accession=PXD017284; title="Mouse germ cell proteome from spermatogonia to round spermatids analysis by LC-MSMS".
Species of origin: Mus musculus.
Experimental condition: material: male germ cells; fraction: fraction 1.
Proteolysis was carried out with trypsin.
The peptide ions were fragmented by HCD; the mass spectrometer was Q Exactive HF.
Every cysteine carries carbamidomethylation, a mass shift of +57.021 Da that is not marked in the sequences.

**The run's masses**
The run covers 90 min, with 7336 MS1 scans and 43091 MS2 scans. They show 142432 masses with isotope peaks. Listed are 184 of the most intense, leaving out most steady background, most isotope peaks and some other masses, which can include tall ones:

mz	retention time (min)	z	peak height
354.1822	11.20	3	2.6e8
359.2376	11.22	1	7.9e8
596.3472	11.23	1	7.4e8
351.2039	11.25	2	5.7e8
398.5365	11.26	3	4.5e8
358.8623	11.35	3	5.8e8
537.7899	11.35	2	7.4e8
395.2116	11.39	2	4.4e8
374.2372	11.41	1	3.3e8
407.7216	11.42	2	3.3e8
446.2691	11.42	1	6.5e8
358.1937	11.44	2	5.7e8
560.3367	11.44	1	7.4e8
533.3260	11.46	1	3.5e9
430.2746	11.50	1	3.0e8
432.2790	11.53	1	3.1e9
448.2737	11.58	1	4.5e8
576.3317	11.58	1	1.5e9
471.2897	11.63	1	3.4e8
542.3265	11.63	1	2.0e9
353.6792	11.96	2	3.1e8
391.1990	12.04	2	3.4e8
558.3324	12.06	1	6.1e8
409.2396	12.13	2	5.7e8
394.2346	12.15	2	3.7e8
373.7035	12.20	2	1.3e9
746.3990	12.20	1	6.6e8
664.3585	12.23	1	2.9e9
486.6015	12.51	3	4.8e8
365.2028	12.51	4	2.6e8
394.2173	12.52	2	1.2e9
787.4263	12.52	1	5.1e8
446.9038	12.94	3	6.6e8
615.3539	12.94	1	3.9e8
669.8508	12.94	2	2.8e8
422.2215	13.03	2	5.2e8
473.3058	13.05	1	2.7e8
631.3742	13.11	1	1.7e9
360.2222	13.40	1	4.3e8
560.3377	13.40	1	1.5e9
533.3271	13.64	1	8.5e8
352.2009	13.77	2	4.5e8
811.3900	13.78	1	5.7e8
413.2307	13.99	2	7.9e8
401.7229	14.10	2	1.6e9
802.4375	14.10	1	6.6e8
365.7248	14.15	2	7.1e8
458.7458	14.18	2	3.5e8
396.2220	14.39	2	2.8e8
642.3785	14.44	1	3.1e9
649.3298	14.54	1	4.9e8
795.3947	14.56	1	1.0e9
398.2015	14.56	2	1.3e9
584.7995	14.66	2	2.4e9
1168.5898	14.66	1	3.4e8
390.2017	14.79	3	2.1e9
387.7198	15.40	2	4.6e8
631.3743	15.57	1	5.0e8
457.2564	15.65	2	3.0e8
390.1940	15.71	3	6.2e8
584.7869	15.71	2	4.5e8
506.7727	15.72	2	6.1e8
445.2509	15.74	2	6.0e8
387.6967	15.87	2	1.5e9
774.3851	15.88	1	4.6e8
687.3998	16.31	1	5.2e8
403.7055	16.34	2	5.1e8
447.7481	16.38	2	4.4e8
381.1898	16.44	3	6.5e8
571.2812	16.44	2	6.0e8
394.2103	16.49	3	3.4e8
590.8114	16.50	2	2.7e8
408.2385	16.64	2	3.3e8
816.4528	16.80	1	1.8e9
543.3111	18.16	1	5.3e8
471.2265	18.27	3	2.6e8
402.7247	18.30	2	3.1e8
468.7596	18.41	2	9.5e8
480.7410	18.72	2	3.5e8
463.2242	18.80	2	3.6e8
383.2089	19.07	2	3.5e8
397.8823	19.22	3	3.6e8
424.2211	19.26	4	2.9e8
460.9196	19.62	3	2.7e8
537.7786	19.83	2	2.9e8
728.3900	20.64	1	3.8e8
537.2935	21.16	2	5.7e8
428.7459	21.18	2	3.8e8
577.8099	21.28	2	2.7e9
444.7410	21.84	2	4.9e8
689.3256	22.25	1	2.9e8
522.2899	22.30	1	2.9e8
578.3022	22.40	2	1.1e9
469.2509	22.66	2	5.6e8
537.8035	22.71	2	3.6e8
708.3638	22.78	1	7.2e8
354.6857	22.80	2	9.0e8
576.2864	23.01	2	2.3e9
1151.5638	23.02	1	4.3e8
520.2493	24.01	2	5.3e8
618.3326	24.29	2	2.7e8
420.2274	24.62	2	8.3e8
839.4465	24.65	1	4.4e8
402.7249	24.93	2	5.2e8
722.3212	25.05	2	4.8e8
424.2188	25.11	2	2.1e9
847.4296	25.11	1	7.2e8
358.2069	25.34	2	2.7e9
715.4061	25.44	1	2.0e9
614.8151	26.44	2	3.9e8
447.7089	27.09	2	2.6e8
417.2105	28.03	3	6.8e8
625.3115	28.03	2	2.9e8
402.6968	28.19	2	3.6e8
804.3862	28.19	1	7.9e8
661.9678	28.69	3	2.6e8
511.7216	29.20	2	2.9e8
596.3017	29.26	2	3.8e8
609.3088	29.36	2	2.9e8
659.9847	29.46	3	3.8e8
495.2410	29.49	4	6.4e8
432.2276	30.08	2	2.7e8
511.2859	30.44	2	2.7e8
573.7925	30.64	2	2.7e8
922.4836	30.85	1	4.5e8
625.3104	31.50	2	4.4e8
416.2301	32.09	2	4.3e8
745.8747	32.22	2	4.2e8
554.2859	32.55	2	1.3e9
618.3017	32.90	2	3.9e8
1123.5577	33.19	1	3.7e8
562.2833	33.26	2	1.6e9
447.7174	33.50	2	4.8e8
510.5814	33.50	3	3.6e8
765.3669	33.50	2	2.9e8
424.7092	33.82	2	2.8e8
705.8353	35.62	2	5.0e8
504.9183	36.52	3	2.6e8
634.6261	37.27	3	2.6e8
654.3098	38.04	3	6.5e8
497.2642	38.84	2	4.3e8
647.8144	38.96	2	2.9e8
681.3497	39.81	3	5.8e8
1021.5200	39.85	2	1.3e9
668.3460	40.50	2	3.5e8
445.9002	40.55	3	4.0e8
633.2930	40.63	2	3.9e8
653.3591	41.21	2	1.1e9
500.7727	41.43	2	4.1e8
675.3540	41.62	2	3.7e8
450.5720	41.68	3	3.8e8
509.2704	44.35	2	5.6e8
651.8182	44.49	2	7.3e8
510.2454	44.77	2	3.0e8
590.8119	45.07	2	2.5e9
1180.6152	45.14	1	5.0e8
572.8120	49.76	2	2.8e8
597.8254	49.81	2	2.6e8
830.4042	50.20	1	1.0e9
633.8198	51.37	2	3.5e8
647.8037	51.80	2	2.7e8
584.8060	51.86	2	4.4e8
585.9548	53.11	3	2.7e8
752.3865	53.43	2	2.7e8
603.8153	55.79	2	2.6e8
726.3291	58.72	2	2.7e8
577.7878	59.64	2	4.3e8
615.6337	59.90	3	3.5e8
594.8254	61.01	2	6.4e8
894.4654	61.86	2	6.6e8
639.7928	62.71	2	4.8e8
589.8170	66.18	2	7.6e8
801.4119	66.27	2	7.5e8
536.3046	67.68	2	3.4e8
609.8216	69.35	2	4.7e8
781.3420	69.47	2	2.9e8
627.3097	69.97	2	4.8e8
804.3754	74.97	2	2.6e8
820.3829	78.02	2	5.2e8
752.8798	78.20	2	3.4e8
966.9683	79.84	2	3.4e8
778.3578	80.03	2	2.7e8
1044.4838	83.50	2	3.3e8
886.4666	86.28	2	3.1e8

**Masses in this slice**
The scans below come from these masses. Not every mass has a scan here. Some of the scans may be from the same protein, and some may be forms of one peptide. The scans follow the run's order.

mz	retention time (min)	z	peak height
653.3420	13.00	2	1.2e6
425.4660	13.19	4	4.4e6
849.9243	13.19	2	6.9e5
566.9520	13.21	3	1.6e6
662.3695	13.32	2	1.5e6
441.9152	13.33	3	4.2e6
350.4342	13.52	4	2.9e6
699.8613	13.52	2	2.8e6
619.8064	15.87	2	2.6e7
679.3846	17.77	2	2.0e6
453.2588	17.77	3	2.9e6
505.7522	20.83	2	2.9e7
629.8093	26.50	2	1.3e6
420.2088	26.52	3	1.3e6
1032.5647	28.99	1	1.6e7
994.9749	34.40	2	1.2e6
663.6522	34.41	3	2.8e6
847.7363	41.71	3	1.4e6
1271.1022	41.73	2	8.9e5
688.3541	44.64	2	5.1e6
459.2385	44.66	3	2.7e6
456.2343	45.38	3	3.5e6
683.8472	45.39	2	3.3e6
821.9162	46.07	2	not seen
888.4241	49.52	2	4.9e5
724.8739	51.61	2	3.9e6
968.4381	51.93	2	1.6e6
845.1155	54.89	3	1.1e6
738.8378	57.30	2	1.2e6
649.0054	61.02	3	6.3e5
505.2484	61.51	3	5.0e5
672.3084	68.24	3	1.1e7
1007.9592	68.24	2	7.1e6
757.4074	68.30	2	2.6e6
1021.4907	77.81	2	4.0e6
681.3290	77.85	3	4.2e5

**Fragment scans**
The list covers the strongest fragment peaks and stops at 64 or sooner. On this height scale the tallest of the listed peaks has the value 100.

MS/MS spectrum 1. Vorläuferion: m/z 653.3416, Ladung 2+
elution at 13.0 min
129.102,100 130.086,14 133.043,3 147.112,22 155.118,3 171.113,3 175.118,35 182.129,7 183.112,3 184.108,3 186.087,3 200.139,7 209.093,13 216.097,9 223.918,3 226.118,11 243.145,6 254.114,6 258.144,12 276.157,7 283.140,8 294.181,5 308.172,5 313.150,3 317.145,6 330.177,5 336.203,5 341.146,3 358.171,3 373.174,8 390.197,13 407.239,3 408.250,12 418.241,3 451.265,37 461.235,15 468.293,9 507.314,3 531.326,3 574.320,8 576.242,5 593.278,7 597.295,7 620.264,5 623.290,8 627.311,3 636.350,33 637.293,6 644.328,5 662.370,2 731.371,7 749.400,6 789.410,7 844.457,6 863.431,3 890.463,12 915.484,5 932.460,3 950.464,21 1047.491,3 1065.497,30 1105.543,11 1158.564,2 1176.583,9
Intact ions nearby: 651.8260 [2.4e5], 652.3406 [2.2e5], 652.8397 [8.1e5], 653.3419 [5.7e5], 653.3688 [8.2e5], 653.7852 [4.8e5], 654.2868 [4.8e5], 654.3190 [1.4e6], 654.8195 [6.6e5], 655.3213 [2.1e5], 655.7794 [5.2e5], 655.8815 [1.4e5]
Best hit: KASQTSQLANEK selected as M+1 (prob. 99%)
Protein: Rho-associated protein kinase 1 (Rock1, P70335)
Identified fragments:
- y1, 147.112
- y2, 276.157
- y3, 390.197
- y4, 461.235
- y5, 574.320
- y7, 789.410
- y8, 890.463
- y10, 1105.543
- y11, 1176.583
- b2, 200.139
- b7, 731.371
- b8, 844.457
- b9, 915.484
- b11, 1158.564
- y1-H2O, 129.102
- y1-NH3, 130.086
- y2-H2O, 258.144
- y3-NH3, 373.174
- b2-H2O, 182.129
- b2-NH3, 183.112
- prec-NH3 2+, 644.328
- int. SQT, 317.145

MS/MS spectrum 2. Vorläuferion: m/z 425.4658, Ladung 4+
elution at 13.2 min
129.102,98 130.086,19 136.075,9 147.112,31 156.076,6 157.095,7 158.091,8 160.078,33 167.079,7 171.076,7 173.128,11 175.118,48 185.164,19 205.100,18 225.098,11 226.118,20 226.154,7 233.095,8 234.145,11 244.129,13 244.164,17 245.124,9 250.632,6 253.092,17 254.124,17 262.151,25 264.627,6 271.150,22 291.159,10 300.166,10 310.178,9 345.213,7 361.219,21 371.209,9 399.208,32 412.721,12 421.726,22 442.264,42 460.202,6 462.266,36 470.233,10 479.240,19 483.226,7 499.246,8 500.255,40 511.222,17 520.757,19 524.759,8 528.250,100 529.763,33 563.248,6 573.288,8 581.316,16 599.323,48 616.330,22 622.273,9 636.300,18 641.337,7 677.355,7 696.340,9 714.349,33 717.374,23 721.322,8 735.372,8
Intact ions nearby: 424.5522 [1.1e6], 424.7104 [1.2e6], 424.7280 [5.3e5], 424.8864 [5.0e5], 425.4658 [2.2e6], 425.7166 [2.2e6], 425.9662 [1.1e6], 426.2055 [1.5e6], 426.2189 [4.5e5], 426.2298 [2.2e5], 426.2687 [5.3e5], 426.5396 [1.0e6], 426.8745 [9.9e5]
Best hit: NRQEITDKDHTVSR (prob. 99%)
Protein: Rho-associated protein kinase 1 (Rock1, P70335)
Identified fragments:
- y1, 175.118
- y2, 262.151
- y3, 361.219
- y4, 462.266
- y5, 599.323
- y5 2+, 300.166
- y6, 714.349
- y7 2+, 421.726
- y8 2+, 479.240
- y9 2+, 529.763
- b2, 271.150
- b3, 399.208
- b4, 528.250
- b4 2+, 264.627
- b5, 641.337
- y1-NH3, 158.091
- y2-NH3, 245.124
- y5-H2O, 581.316
- y5-H2O 2+, 291.159
- y6-H2O, 696.340
- y7-H2O 2+, 412.721
- y8-H2O 2+, 470.233
- y9-H2O 2+, 520.757
- b2-NH3, 254.124
- b4-NH3, 511.222
- a3, 371.209
- a4, 500.255
- int. DH-CO, 225.098
- int. DK, 244.129
- int. DH, 253.092
- int. TDKD, 460.202

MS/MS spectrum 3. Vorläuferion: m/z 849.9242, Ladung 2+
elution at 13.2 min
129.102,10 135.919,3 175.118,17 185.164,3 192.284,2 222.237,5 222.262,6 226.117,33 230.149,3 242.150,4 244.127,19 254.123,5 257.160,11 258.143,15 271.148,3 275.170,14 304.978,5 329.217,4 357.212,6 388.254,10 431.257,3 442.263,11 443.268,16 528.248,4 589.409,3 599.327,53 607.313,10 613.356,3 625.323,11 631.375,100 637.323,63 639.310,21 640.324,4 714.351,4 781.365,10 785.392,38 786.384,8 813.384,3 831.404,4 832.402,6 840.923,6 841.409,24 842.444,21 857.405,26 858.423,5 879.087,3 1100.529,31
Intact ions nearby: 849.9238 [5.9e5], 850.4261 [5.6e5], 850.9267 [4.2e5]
The same neutral mass as scan 2, in a different charge state and at about the same time. The peaks in common include that scan's b2, b4, y1, y5 and y6.
Best hit: NRQEITDKDHTVSR (prob. 90%)
Protein: Rho-associated protein kinase 1 (Rock1, P70335)
Identified fragments:
- y1, 175.118
- y5, 599.327
- y6, 714.351
- y7, 842.444
- b2, 271.148
- b4, 528.248
- b7, 857.405
- b9, 1100.529
- b2-NH3, 254.123
- prec-H2O 2+, 840.923
- prec-NH3 2+, 841.409

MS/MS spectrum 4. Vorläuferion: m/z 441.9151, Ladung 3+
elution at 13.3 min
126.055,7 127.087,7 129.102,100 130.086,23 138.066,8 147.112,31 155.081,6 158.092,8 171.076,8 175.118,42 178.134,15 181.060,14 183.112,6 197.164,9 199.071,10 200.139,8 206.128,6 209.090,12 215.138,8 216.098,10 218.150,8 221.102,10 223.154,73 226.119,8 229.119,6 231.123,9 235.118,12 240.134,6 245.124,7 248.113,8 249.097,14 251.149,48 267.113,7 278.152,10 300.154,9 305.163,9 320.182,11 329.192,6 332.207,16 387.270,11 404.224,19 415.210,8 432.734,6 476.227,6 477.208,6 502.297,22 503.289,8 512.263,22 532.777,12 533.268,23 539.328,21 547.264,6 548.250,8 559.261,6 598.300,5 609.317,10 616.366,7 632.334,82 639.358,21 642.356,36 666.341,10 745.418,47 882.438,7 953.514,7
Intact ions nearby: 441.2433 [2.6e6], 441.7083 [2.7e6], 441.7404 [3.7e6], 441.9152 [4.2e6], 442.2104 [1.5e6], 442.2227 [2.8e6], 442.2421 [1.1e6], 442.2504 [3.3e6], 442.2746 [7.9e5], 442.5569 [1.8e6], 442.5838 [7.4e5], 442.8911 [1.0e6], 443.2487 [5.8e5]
Best hit: KIEGEKHDIVR (prob. 99%)
Protein: Beta-catenin-like protein 1 (Ctnnbl1, Q9CWL8)
Identified fragments:
- y1, 175.118
- y3, 387.270
- y4, 502.297
- y5, 639.358
- y5 2+, 320.182
- y8, 953.514
- y1-NH3, 158.092
- y9-H2O 2+, 532.777
- y9-NH3 2+, 533.268
Apparently also in the isolation window: ESGPPHMK [z=2] - y1 147.112, y2 278.152, y3 415.210, y4 512.263, y5 609.317, y6 666.341

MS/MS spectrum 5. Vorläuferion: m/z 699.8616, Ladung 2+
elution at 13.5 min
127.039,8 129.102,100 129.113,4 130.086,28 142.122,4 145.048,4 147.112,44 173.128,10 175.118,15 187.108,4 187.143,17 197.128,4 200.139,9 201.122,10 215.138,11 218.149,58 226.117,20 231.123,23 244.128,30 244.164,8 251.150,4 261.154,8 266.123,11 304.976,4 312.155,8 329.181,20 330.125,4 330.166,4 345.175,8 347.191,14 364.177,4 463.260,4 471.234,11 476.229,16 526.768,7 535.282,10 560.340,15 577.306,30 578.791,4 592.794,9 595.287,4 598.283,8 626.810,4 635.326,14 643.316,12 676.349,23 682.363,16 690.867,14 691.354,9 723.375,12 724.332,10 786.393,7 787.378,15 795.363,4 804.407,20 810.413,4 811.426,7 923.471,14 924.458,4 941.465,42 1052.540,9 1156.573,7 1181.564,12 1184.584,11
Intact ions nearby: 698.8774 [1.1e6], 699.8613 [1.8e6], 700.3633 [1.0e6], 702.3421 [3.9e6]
Best hit: LTDKHQSIEEAK (prob. 99%)
Protein: Rho-associated protein kinase 1 (Rock1, P70335)
Identified fragments:
- y1, 147.112
- y2, 218.149
- y3, 347.191
- y4, 476.229
- y6, 676.349
- y7, 804.407
- y8, 941.465
- y8 2+, 471.234
- y9 2+, 535.282
- y10, 1184.584
- y10 2+, 592.794
- y11 2+, 643.316
- b2, 215.138
- b3, 330.166
- b6, 723.375
- b7, 810.413
- b9, 1052.540
- b9 2+, 526.768
- b10, 1181.564
- b11 2+, 626.810
- y1-H2O, 129.102
- y1-NH3, 130.086
- y2-H2O, 200.139
- y2-NH3, 201.122
- y3-H2O, 329.181
- y7-H2O, 786.393
- y7-NH3, 787.378
- b2-H2O, 197.128
- b3-H2O, 312.155
- b5-H2O, 577.306
- a2, 187.143
- prec-NH3 2+, 691.354
- int. DK, 244.128
- int. HQ, 266.123
- int. TDK, 345.175

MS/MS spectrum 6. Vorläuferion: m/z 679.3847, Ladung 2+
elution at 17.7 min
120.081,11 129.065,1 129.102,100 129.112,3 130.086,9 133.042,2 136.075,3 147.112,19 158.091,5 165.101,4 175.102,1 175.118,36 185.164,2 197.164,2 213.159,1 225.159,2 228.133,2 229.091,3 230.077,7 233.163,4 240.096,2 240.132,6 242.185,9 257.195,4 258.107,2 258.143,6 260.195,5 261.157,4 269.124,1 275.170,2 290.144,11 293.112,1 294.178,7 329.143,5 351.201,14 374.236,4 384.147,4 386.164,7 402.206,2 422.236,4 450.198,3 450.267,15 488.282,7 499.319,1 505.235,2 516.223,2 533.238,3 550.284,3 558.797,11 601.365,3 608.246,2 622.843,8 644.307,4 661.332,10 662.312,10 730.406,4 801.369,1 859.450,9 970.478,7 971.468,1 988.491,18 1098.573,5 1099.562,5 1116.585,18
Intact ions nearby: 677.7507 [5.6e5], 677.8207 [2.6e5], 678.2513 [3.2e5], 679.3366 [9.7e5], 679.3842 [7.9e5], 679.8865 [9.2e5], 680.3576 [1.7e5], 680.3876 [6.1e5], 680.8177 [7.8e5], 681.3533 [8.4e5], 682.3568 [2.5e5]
Best hit: LKKEEEINNLK (prob. 99%)
Protein: Rho-associated protein kinase 1 (Rock1, P70335)
Identified fragments:
- y1, 147.112
- y2, 260.195
- y3, 374.236
- y4, 488.282
- y5, 601.365
- y6, 730.406
- y7, 859.450
- y8, 988.491
- y9, 1116.585
- y9 2+, 558.797
- y10 2+, 622.843
- b2, 242.185
- b4, 499.319
- b9, 1098.573
- y1-H2O, 129.102
- y1-NH3, 130.086
- y8-H2O, 970.478
- y8-NH3, 971.468
- y9-NH3, 1099.562
- y9-NH3 2+, 550.284
- b2-NH3, 225.159

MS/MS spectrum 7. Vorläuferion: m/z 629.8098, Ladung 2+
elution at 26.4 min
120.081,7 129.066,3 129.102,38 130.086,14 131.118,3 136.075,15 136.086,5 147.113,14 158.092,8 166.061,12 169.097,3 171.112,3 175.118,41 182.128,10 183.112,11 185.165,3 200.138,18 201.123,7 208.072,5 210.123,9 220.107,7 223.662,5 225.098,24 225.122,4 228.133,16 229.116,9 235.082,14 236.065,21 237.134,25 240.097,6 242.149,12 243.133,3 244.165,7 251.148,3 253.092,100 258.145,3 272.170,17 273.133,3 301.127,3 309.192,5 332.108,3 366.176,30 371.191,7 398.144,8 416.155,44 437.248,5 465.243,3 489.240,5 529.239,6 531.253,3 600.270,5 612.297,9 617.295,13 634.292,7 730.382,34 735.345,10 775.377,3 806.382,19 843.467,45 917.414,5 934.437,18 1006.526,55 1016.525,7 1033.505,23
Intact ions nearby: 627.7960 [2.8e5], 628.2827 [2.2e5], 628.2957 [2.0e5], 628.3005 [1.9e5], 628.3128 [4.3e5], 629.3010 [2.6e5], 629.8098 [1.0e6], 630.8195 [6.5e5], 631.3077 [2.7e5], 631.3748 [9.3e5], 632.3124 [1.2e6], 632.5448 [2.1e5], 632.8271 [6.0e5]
Best hit: DHYILQQGER (prob. 99%)
Protein: Phosphatidylinositide phosphatase SAC2 (Inpp5f, Q8CDA1)
Identified fragments:
- y1, 175.118
- y4, 489.240
- y5, 617.295
- y6, 730.382
- y7, 843.467
- y8, 1006.526
- b2, 253.092
- b3, 416.155
- b4, 529.239
- y1-NH3, 158.092
- y5-NH3, 600.270
- b2-H2O, 235.082
- b3-H2O, 398.144
- a2, 225.098
- int. LQ, 242.149
- int. HY-CO, 273.133
- int. HY, 301.127
- imm(Y), 136.075

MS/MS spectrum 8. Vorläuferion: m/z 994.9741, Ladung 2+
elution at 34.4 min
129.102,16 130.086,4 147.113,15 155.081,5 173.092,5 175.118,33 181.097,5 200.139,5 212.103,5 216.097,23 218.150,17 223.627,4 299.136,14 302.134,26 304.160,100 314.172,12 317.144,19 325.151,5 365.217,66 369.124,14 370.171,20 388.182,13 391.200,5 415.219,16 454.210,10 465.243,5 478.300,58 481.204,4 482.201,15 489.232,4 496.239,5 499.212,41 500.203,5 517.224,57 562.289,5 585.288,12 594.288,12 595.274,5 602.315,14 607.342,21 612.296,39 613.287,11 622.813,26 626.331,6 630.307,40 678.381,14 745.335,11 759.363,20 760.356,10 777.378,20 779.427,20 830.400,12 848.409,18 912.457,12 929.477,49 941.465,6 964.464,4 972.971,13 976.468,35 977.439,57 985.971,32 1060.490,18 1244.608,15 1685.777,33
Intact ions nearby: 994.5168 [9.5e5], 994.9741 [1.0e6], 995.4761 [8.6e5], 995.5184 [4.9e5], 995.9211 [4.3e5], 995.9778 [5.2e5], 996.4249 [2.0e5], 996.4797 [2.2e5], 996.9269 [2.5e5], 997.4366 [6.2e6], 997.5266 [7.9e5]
Best hit: GPTSTSVDSIDGTPVRDER (prob. 90%)
Protein: Regulation of nuclear pre-mRNA domain-containing protein 2 (Rprd2, Q6NXI6)
Identified fragments:
- y1, 175.118
- y2, 304.160
- y8, 929.477
- y11, 1244.608
- y11 2+, 622.813
- b2, 155.081
- b7, 630.307
- b8, 745.335
- b17, 1685.777
- y8-NH3, 912.457
- b4-H2O, 325.151
- b7-H2O, 612.296
- b16-NH3 2+, 777.378
- a7, 602.315
- prec-H2O 2+, 985.971
- int. SVD, 302.134
- int. VDSI, 415.219

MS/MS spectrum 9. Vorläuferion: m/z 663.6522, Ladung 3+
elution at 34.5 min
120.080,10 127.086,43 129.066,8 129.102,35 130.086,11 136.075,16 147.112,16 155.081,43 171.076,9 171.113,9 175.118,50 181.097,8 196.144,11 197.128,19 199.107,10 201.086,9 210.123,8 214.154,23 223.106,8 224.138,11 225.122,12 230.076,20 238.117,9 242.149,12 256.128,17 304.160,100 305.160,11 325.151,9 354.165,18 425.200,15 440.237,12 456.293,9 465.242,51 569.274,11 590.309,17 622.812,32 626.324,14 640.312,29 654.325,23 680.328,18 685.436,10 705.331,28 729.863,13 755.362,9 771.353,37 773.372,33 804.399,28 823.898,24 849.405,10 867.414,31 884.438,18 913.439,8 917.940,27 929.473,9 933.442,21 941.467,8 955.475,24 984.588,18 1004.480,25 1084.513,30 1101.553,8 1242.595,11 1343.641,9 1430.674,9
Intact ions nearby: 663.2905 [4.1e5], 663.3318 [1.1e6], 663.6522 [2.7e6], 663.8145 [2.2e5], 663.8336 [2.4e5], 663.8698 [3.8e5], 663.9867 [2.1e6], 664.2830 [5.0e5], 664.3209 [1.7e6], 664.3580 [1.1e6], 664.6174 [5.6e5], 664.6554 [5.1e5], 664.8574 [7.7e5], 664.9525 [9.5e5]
Same neutral mass as scan 8, at another charge and at about the same time. The peaks in common include scan 8's b2, y1, y2, y8 and y11 2+.
Best hit: GPTSTSVDSIDGTPVRDER (prob. 99%)
Protein: Regulation of nuclear pre-mRNA domain-containing protein 2 (Rprd2, Q6NXI6)
Identified fragments:
- y1, 175.118
- y2, 304.160
- y8, 929.473
- y8 2+, 465.242
- y11 2+, 622.812
- y12 2+, 680.328
- y13 2+, 729.863
- y14 2+, 773.372
- y15 2+, 823.898
- y16 2+, 867.414
- y17 2+, 917.940
- b2, 155.081
- b3, 256.128
- b3-H2O, 238.117
- b4-H2O, 325.151
- a2, 127.086
- int. PT-CO, 171.113
- int. PT-H2O, 181.097
- int. PV, 197.128
- int. PT, 199.107
Apparently also in the isolation window: QLEALMAEHQR [z=2] - b2 242.149, y3 440.237, y4 569.274, y5 640.312, y6 771.353, y7 884.438, y8 955.475, y9 1084.513

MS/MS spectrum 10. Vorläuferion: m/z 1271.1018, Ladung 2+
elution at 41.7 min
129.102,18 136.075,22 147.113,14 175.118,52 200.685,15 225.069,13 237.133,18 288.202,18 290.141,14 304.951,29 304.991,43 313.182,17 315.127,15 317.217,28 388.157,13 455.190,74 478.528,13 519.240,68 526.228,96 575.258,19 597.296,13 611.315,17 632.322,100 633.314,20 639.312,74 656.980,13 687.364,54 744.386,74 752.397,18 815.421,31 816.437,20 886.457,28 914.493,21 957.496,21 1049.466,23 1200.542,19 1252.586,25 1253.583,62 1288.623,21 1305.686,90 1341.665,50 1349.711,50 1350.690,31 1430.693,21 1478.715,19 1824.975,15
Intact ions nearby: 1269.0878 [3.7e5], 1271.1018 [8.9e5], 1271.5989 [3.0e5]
Best hit: SQSASSIDVSTHAPSEAAAGPGSELGK (prob. 85%); else something else (prob. 15%)
Protein: Phosphatidylinositide phosphatase SAC2 (Inpp5f, Q8CDA1)
Identified fragments:
- y1, 147.113
- y3, 317.217
- y7, 687.364
- y8, 744.386
- y9, 815.421
- y10, 886.457
- y11, 957.496
- y15, 1341.665
- y16, 1478.715
- b12, 1200.542
- y1-H2O, 129.102

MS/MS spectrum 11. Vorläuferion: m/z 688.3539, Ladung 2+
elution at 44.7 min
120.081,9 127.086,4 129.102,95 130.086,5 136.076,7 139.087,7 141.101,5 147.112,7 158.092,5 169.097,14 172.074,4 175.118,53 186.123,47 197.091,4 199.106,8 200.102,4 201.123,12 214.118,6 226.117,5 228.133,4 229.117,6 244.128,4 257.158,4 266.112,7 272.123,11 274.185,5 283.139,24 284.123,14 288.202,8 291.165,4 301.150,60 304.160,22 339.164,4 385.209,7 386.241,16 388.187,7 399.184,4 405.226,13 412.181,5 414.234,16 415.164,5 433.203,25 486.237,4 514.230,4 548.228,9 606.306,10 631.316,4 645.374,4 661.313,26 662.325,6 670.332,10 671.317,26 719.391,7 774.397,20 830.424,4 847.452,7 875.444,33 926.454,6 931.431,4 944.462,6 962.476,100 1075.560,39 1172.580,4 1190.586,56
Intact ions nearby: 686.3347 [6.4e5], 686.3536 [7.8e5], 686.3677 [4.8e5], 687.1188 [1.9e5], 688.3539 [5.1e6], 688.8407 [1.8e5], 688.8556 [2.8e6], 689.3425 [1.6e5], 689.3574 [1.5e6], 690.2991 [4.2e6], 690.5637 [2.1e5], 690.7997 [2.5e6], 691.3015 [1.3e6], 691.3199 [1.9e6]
Best hit: GKDISTILDEER (prob. 99%)
Protein: Remodeling and spacing factor 1 (Rsf1, E9PWW9)
Identified fragments:
- y1, 175.118
- y2, 304.160
- y3, 433.203
- y4, 548.228
- y5, 661.313
- y6, 774.397
- y7, 875.444
- y8, 962.476
- y9, 1075.560
- y10, 1190.586
- b2, 186.123
- b3, 301.150
- b4, 414.234
- y1-NH3, 158.092
- y8-H2O, 944.462
- y10-H2O, 1172.580
- b2-NH3, 169.097
- b3-H2O, 283.139
- b3-NH3, 284.123
- a4, 386.241
- int. IS, 201.123
- int. DI, 229.117
- int. KD, 244.128

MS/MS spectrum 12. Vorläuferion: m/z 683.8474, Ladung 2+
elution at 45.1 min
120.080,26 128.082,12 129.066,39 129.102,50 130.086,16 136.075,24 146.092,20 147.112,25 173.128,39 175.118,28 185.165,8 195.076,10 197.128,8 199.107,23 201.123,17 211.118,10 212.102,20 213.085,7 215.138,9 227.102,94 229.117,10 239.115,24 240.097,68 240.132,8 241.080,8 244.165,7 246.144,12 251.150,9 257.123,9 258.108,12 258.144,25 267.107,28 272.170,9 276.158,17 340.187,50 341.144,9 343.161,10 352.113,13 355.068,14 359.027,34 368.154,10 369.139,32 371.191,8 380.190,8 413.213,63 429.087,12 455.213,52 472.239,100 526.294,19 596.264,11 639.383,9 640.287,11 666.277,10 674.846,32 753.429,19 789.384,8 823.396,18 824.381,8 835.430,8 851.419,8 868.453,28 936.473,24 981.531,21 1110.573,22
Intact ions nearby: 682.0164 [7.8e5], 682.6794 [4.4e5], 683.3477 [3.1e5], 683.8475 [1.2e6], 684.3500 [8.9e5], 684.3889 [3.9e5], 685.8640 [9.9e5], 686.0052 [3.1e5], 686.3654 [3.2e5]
Best hit: QQELDNLLHEK (prob. 99%)
Protein: Transducin beta-like protein 3 (Tbl3, Q8C4J7)
Identified fragments:
- y1, 147.112
- y2, 276.158
- y3, 413.213
- y4, 526.294
- y5, 639.383
- y6, 753.429
- y7, 868.453
- y8, 981.531
- y9, 1110.573
- b2, 257.123
- y1-H2O, 129.102
- y1-NH3, 130.086
- y2-H2O, 258.144
- y7-NH3, 851.419
- b2-H2O, 239.115
- b2-NH3, 240.097
- b3-H2O, 368.154
- b3-NH3, 369.139
- b5-H2O, 596.264
- b7-H2O, 823.396
- b7-NH3, 824.381
- b8-H2O, 936.473
- prec-H2O 2+, 674.846
- int. LDN, 343.161
- int. QEL, 371.191
- int. LHE, 380.190

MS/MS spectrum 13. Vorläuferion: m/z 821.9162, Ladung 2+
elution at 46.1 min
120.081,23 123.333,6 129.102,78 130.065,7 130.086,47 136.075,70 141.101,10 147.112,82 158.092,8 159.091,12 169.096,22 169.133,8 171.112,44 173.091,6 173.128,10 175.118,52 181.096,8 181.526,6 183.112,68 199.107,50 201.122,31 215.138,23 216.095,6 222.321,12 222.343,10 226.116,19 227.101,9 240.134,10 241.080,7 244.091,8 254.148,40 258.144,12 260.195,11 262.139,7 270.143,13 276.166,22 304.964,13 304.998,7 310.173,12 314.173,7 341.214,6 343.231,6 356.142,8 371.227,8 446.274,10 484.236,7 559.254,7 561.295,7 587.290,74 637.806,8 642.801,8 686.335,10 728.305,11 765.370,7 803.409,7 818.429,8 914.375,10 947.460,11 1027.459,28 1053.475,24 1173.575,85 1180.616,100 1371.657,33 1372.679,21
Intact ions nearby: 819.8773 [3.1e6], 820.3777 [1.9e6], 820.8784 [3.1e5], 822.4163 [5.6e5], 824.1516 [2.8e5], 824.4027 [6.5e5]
Best hit: ISAPTPEEKEDWIK (prob. 99%)
Protein: Cytohesin-1 (Cyth1, Q9QX11)
Identified fragments:
- y1, 147.112
- y2, 260.195
- y3, 446.274
- y4, 561.295
- y6, 818.429
- y7, 947.460
- y9, 1173.575
- y9 2+, 587.290
- y10 2+, 637.806
- y11, 1371.657
- y11 2+, 686.335
- y13 2+, 765.370
- b2, 201.122
- y1-H2O, 129.102
- y1-NH3, 130.086
- b2-H2O, 183.112
- b3-H2O, 254.148
- a2, 173.128
- int. APT, 270.143
- int. PEE, 356.142
- int. PEEK, 484.236
- int. PEEKED, 728.305
- imm(W), 159.091

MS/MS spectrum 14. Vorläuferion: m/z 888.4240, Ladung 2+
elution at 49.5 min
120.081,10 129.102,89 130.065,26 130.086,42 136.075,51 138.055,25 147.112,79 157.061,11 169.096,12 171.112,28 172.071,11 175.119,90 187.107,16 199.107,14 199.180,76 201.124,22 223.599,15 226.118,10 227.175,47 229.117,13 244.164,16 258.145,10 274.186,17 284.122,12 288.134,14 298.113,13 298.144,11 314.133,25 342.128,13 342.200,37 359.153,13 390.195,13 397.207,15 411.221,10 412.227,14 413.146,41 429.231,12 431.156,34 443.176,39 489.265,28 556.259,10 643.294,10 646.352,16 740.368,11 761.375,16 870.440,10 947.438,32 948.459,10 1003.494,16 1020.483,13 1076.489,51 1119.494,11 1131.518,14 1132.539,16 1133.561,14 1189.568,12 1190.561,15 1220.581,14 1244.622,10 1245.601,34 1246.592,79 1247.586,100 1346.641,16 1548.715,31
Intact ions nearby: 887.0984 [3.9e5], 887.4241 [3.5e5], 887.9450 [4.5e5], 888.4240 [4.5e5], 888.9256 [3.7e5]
Best hit: PTDELSLSNCAVVNEK (prob. 99%)
Protein: Vesicle-fusing ATPase (Nsf, P46460)
Identified fragments:
- y1, 147.112
- y3, 390.195
- y4, 489.265
- y9, 1020.483
- y10, 1133.561
- y11, 1220.581
- b2, 199.107
- b3, 314.133
- b4, 443.176
- b5, 556.259
- b6, 643.294
- y1-H2O, 129.102
- y1-NH3, 130.086
- y2-H2O, 258.145
- a2, 171.112

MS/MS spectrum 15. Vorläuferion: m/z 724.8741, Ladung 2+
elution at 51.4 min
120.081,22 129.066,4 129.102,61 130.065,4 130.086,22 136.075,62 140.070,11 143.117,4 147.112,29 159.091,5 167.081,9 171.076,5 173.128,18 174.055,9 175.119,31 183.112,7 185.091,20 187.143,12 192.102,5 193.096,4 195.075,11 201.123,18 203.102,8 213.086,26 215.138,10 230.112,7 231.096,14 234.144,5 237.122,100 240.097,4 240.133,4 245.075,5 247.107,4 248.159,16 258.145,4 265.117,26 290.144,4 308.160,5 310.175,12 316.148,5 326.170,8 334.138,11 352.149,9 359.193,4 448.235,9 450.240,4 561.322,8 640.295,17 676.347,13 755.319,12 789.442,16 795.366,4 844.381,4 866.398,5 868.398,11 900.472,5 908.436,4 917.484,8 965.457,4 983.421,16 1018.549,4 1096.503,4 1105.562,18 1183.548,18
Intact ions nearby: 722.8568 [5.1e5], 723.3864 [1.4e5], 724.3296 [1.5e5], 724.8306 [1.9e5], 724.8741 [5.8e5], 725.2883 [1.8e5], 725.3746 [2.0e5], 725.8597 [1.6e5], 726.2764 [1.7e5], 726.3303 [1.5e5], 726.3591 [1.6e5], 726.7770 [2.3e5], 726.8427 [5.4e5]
Best hit: ETLSTQLDLAETK (prob. 99%)
Protein: Rho-associated protein kinase 1 (Rock1, P70335)
Identified fragments:
- y1, 147.112
- y2, 248.159
- y4, 448.235
- y5, 561.322
- y6, 676.347
- y7, 789.442
- y8, 917.484
- y9, 1018.549
- y10, 1105.562
- b2, 231.096
- y1-H2O, 129.102
- y1-NH3, 130.086
- y3-H2O, 359.193
- y8-NH3, 900.472
- y8-H2O 2+, 450.240
- b2-H2O, 213.086
- b3-H2O, 326.170
- a2, 203.102
Apparently also in the isolation window: TYSLDLDGGSEYK [z=2] - b2 265.117, y2 310.175, b3 352.149, y7 755.319, y8 868.398, y9 983.421, y10 1096.503, y11 1183.548

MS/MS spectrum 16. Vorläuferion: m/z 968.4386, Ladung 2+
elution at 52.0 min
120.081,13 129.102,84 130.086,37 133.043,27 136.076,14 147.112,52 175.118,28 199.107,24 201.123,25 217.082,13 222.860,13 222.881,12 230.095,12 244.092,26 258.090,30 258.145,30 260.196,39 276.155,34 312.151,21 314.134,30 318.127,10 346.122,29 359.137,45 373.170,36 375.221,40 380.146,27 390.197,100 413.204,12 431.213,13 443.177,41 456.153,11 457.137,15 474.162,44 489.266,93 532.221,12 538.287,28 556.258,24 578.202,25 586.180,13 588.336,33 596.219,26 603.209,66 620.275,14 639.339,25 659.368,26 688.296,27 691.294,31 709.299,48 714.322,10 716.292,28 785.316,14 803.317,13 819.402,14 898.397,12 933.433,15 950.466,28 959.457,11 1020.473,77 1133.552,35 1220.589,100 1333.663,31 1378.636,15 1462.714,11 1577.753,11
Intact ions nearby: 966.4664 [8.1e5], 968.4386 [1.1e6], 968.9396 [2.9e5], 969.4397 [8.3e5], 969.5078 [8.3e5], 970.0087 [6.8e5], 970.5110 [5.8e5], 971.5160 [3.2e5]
Relative to scan 14, the neutral mass is about 160.03 Da heavier. The peaks in common include that scan's y1, y3, y4, y9, y10 and y11. Moved by the same mass: scan 14's b2 to 359.137 (b3 here), b3 to 474.162 (b4 here), b4 to 603.209 (b5 here), b5 to 716.292 (b6 here), b6 to 803.317 (b7 here).
Best hit: CPTDELSLSNCAVVNEK (prob. 99%)
Protein: Vesicle-fusing ATPase (Nsf, P46460)
Identified fragments:
- y1, 147.112
- y2, 276.155
- y3, 390.197
- y4, 489.266
- y5, 588.336
- y6, 659.368
- y7, 819.402
- y8, 933.433
- y9, 1020.473
- y10, 1133.552
- y11, 1220.589
- y12, 1333.663
- y13, 1462.714
- y14, 1577.753
- b2, 258.090
- b3, 359.137
- b4, 474.162
- b5, 603.209
- b6, 716.292
- b7, 803.317
- y1-H2O, 129.102
- y1-NH3, 130.086
- y2-H2O, 258.145
- y3-NH3, 373.170
- b4-H2O, 456.153
- b7-H2O, 785.316
- b8-H2O, 898.397
- a1, 133.043
- a2, 230.095
- a6, 688.296
- int. PT, 199.107
- int. LS, 201.123
- int. TD, 217.082
- int. NE, 244.092
- int. PTD, 314.134
- int. TDE, 346.122
- int. PTDE, 443.177
- int. PTDEL, 556.258

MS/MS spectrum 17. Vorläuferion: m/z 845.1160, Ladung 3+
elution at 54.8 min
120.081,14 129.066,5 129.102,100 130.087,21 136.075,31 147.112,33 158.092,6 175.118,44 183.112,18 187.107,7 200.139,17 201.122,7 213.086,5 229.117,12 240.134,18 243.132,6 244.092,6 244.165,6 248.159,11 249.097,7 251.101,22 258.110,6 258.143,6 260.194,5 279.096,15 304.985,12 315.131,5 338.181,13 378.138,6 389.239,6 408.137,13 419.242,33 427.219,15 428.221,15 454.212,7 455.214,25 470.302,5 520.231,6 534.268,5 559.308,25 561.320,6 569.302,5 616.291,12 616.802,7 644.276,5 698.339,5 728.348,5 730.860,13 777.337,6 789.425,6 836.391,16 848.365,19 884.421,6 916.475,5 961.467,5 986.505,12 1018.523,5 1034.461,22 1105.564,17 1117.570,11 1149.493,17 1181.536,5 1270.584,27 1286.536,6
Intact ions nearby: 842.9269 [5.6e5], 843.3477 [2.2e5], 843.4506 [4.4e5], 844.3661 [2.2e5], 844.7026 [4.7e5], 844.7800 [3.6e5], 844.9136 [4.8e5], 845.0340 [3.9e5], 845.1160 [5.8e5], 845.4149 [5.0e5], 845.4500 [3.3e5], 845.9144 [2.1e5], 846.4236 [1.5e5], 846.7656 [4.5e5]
Best hit: KIQELQSEKETLSTQLDLAETK selected as M+1 (prob. 90%)
Protein: Rho-associated protein kinase 1 (Rock1, P70335)
Identified fragments:
- y1, 147.112
- y2, 248.159
- y5, 561.320
- y7, 789.425
- y9, 1018.523
- y10, 1105.564
- b17 2+, 986.505
- y1-H2O, 129.102
- y1-NH3, 130.087

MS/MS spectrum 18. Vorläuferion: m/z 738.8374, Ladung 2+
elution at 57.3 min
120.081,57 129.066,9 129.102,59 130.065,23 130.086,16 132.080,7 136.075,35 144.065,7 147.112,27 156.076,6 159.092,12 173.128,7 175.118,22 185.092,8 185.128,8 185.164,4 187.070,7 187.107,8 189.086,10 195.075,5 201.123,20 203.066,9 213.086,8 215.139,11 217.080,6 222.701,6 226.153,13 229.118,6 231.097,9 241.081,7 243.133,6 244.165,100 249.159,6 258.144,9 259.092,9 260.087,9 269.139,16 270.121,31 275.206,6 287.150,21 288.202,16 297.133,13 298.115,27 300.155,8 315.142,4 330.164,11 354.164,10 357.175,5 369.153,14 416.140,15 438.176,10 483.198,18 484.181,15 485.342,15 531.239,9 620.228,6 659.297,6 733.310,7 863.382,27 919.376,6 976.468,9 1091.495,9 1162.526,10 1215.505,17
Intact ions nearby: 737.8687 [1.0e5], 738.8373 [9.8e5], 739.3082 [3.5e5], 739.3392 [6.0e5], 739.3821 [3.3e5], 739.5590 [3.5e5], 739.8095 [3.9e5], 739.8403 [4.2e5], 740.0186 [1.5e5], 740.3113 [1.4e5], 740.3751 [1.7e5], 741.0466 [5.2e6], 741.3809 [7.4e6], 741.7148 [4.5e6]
Best hit: QWADIGFQGDDPK (prob. 99%)
Protein: ELMO domain-containing protein 2 (Elmod2, Q8BGF6)
Identified fragments:
- y1, 147.112
- y2, 244.165
- y5, 531.239
- y6, 659.297
- y8, 863.382
- y9, 976.468
- y10, 1091.495
- y11, 1162.526
- b2, 315.142
- y1-H2O, 129.102
- y1-NH3, 130.086
- y2-H2O, 226.153
- b2-H2O, 297.133
- b2-NH3, 298.115
- b3-NH3, 369.153
- b4-H2O, 483.198
- b4-NH3, 484.181
- b11-H2O, 1215.505
- a2, 287.150
- int. DP-CO, 185.092
- int. AD, 187.070
- int. DI-CO, 201.123
- int. DP, 213.086
- int. DI, 229.118
- int. ADI, 300.155
- int. ADIG, 357.175
- int. QGDD, 416.140
- imm(F), 120.081
- imm(W), 159.092

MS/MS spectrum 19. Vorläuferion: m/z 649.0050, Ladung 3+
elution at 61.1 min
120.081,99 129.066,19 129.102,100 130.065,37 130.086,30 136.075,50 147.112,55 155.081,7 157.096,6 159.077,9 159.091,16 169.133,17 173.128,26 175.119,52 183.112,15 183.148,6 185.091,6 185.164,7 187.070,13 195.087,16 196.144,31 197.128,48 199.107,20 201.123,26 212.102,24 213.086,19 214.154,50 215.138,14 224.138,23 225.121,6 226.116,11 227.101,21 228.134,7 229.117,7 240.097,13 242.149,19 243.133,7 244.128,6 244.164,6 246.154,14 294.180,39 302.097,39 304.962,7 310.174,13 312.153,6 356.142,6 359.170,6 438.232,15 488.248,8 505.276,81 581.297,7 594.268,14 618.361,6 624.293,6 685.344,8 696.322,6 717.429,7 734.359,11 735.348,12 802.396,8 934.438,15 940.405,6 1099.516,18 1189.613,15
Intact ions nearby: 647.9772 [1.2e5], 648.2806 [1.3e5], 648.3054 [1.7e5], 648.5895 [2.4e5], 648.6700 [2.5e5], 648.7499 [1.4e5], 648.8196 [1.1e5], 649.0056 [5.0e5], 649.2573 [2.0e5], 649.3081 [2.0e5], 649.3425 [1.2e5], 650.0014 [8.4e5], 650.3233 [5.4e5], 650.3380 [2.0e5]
Best hit: QLVN(+0.98)GEINDDKVIPNFK selected as M+1 (prob. 90%)
Protein: Remodeling and spacing factor 1 (Rsf1, E9PWW9)
Identified fragments:
- y1, 147.112
- y2, 294.180
- y4, 505.276
- y5, 618.361
- y6, 717.429
- y10, 1189.613
- y14 2+, 802.396
- b2, 242.149
- y1-H2O, 129.102
- y1-NH3, 130.086
- y4-NH3, 488.248
- b2-H2O, 224.138
- b2-NH3, 225.121
- b4-H2O, 438.232
- b6-H2O, 624.293
- a2, 214.154
- int. N(+0.98)GE, 302.097
- int. PNF, 359.170
- imm(F), 120.081

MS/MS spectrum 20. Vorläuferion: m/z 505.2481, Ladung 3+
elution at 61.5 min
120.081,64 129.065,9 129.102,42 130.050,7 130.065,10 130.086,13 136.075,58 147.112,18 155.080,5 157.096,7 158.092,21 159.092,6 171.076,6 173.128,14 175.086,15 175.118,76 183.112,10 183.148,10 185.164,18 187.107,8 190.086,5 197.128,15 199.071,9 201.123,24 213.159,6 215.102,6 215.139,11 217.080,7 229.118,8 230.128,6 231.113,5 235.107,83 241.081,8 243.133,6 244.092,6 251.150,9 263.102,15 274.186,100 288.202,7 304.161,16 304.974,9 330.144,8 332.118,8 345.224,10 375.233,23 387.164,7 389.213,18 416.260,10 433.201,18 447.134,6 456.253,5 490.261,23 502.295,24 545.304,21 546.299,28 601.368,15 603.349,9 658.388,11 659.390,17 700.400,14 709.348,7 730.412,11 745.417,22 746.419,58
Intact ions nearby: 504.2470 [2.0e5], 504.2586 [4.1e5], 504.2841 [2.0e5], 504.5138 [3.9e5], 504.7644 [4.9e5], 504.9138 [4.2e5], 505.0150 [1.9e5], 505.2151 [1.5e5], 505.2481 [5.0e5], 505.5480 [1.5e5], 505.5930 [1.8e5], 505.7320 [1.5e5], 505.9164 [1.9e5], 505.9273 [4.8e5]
Best hit: QFAGYSEEVLDVR selected as M+1 (prob. 99%)
Protein: Transducin beta-like protein 3 (Tbl3, Q8C4J7)
Identified fragments:
- y1, 175.118
- y2, 274.186
- y3, 389.213
- y4, 502.295
- y5, 601.368
- y6, 730.412
- y1-NH3, 158.092
- b3-NH3, 330.144
- b4-NH3, 387.164
- imm(F), 120.081
- imm(Y), 136.075

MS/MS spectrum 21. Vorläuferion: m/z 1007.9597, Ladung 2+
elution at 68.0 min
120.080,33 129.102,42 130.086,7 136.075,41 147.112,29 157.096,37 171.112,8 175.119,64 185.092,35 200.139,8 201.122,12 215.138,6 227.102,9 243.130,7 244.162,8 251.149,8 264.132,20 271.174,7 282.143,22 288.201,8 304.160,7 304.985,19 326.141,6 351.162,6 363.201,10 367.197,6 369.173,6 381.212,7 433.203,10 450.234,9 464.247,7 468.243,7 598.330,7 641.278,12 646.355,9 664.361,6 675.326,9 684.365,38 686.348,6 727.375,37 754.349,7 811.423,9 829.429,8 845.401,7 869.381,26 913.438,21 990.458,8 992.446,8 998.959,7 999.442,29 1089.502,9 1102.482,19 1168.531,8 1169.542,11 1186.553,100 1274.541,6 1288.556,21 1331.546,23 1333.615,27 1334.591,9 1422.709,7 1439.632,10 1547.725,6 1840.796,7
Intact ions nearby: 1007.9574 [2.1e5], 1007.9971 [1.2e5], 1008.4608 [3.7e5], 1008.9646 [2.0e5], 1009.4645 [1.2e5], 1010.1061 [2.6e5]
Best hit: RGEIIDNDMEDEFYLR (prob. 90%)
Protein: Beta-catenin-like protein 1 (Ctnnbl1, Q9CWL8)
Identified fragments:
- y1, 175.119
- y2, 288.201
- y4, 598.330
- y5, 727.375
- y8, 1102.482
- y10, 1331.546
- b6, 684.365
- b8, 913.438
- b11, 1288.556
- b15, 1840.796
- y2-NH3, 271.174
- b3-NH3, 326.141
- prec-H2O 2+, 998.959
- prec-NH3 2+, 999.442
- imm(F), 120.080
- imm(Y), 136.075

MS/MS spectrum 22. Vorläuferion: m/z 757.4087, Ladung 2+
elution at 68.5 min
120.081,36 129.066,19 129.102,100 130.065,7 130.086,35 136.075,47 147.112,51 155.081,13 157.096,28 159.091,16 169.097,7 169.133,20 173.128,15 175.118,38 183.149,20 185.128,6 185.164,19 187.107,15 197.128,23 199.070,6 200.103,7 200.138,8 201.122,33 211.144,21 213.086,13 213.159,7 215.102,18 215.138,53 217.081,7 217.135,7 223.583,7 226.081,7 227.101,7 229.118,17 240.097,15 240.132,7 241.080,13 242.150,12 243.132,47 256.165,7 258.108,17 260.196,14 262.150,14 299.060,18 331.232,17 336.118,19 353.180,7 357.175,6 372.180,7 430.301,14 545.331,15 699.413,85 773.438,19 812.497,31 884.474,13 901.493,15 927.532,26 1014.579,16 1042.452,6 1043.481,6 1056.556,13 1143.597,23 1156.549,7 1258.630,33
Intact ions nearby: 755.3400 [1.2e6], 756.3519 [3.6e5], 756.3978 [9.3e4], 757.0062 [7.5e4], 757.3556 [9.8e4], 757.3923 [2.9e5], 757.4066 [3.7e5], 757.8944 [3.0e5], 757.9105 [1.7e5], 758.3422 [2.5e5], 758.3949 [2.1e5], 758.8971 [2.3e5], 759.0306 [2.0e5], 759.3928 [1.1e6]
Best hit: LEEQLQDLDVALK (prob. 99%)
Protein: Remodeling and spacing factor 1 (Rsf1, E9PWW9)
Identified fragments:
- y1, 147.112
- y2, 260.196
- y3, 331.232
- y4, 430.301
- y5, 545.331
- y7, 773.438
- y8, 901.493
- y9, 1014.579
- b2, 243.132
- b3, 372.180
- y1-H2O, 129.102
- y1-NH3, 130.086
- y8-NH3, 884.474
- a2, 215.138
- int. LQD, 357.175

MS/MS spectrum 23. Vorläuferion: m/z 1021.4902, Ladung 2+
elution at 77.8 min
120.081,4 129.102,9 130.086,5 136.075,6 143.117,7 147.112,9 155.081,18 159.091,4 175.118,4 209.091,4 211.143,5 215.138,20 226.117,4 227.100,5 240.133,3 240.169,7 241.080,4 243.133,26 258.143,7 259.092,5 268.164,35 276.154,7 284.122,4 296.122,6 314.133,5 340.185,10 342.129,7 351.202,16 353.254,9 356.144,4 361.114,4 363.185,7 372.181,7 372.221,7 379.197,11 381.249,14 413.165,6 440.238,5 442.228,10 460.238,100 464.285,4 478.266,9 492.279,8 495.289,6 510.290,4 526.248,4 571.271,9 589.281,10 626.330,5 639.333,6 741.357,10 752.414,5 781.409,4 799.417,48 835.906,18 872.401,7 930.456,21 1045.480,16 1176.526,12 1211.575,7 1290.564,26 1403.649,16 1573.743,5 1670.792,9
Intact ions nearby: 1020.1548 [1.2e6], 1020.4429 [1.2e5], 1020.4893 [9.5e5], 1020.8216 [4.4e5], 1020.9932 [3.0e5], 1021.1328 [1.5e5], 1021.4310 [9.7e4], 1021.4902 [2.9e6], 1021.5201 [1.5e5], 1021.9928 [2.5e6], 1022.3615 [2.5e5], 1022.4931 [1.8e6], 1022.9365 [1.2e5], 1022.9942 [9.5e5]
Best hit: LEEPGLLNMDMPLEPSEK (prob. 99%)
Protein: Remodeling and spacing factor 1 (Rsf1, E9PWW9)
Identified fragments:
- y1, 147.112
- y2, 276.154
- y3, 363.185
- y4, 460.238
- y5, 589.281
- y7, 799.417
- y8, 930.456
- y9, 1045.480
- y10, 1176.526
- y11, 1290.564
- y12, 1403.649
- y14, 1573.743
- y15, 1670.792
- y15 2+, 835.906
- b2, 243.133
- b5, 526.248
- b6, 639.333
- b7, 752.414
- y1-H2O, 129.102
- y1-NH3, 130.086
- y2-H2O, 258.143
- y4-H2O, 442.228
- y5-H2O, 571.271
- y7-H2O, 781.409
- a2, 215.138
- int. PG, 155.081
- int. EP-H2O, 209.091
- int. PL, 211.143
- int. EP, 227.100
- int. EE-H2O, 241.080
- int. EE, 259.092
- int. PGL, 268.164
- int. EPG, 284.122
- int. EPS-H2O, 296.122
- int. EPS, 314.133
- int. PLE, 340.185
- int. EEP, 356.144
- int. NMD, 361.114
- int. PGLL, 381.249
- int. EEPG, 413.165
- int. PGLLN, 495.289
- int. PGLLNM, 626.330

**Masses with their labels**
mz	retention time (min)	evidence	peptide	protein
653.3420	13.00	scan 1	KASQTSQLANEK selected as M+1	Rock1
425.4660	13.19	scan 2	NRQEITDKDHTVSR	Rock1
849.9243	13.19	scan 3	NRQEITDKDHTVSR	Rock1
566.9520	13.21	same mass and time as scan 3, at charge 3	NRQEITDKDHTVSR	Rock1
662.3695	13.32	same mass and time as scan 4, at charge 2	KIEGEKHDIVR	Ctnnbl1
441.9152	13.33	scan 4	KIEGEKHDIVR	Ctnnbl1
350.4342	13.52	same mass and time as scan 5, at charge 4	LTDKHQSIEEAK	Rock1
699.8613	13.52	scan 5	LTDKHQSIEEAK	Rock1
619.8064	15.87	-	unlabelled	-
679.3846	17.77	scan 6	LKKEEEINNLK	Rock1
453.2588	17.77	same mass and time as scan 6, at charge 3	LKKEEEINNLK	Rock1
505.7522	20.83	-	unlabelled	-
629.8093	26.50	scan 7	DHYILQQGER	Inpp5f
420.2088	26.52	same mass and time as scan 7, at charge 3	DHYILQQGER	Inpp5f
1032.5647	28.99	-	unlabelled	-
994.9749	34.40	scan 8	GPTSTSVDSIDGTPVRDER	Rprd2
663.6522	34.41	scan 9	GPTSTSVDSIDGTPVRDER	Rprd2
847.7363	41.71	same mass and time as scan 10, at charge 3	SQSASSIDVSTHAPSEAAAGPGSELGK	Inpp5f
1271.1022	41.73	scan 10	SQSASSIDVSTHAPSEAAAGPGSELGK	Inpp5f
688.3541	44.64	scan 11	GKDISTILDEER	Rsf1
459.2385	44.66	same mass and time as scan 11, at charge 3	GKDISTILDEER	Rsf1
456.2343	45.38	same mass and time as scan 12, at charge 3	QQELDNLLHEK	Tbl3
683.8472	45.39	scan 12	QQELDNLLHEK	Tbl3
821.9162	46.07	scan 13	ISAPTPEEKEDWIK	Cyth1
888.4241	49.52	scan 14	PTDELSLSNCAVVNEK	Nsf
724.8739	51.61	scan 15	ETLSTQLDLAETK	Rock1
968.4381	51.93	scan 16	CPTDELSLSNCAVVNEK	Nsf
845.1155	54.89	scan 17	KIQELQSEKETLSTQLDLAETK selected as M+1	Rock1
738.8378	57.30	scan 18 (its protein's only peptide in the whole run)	QWADIGFQGDDPK	Elmod2 (rests on one peptide)
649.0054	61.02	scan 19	QLVN(+0.98)GEINDDKVIPNFK selected as M+1	Rsf1
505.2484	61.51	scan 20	QFAGYSEEVLDVR selected as M+1	Tbl3
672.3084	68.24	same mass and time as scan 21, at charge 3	RGEIIDNDMEDEFYLR	Ctnnbl1
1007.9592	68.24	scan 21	RGEIIDNDMEDEFYLR	Ctnnbl1
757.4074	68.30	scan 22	LEEQLQDLDVALK	Rsf1
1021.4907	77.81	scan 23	LEEPGLLNMDMPLEPSEK	Rsf1
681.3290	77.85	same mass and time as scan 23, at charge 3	LEEPGLLNMDMPLEPSEK	Rsf1

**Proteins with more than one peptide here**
- Scans 1, 2, 3, 5, 6, 15 and 17: 6 peptides of Rho-associated protein kinase 1 (Rock1, P70335). These scans cover residues 528-539, 698-709, 877-898, 927-940 and 975-985 of its 1354 residues.
- Scans 4 and 21: 2 peptides of Beta-catenin-like protein 1 (Ctnnbl1, Q9CWL8). These scans cover residues 458-484 of its 563 residues.
- Scans 7 and 10: 2 peptides of Phosphatidylinositide phosphatase SAC2 (Inpp5f, Q8CDA1). These scans cover residues 8-17 and 906-932 of its 1132 residues.
- Scans 11, 19, 22 and 23: 4 peptides of Remodeling and spacing factor 1 (Rsf1, E9PWW9). These scans cover residues 444-460, 533-550, 950-962 and 1063-1074 of its 1441 residues.
- Scans 12 and 20: 2 peptides of Transducin beta-like protein 3 (Tbl3, Q8C4J7). These scans cover residues 329-341 and 654-664 of its 801 residues.
- Scans 14 and 16: 2 peptides of Vesicle-fusing ATPase (Nsf, P46460). These scans cover residues 11-27 of its 744 residues.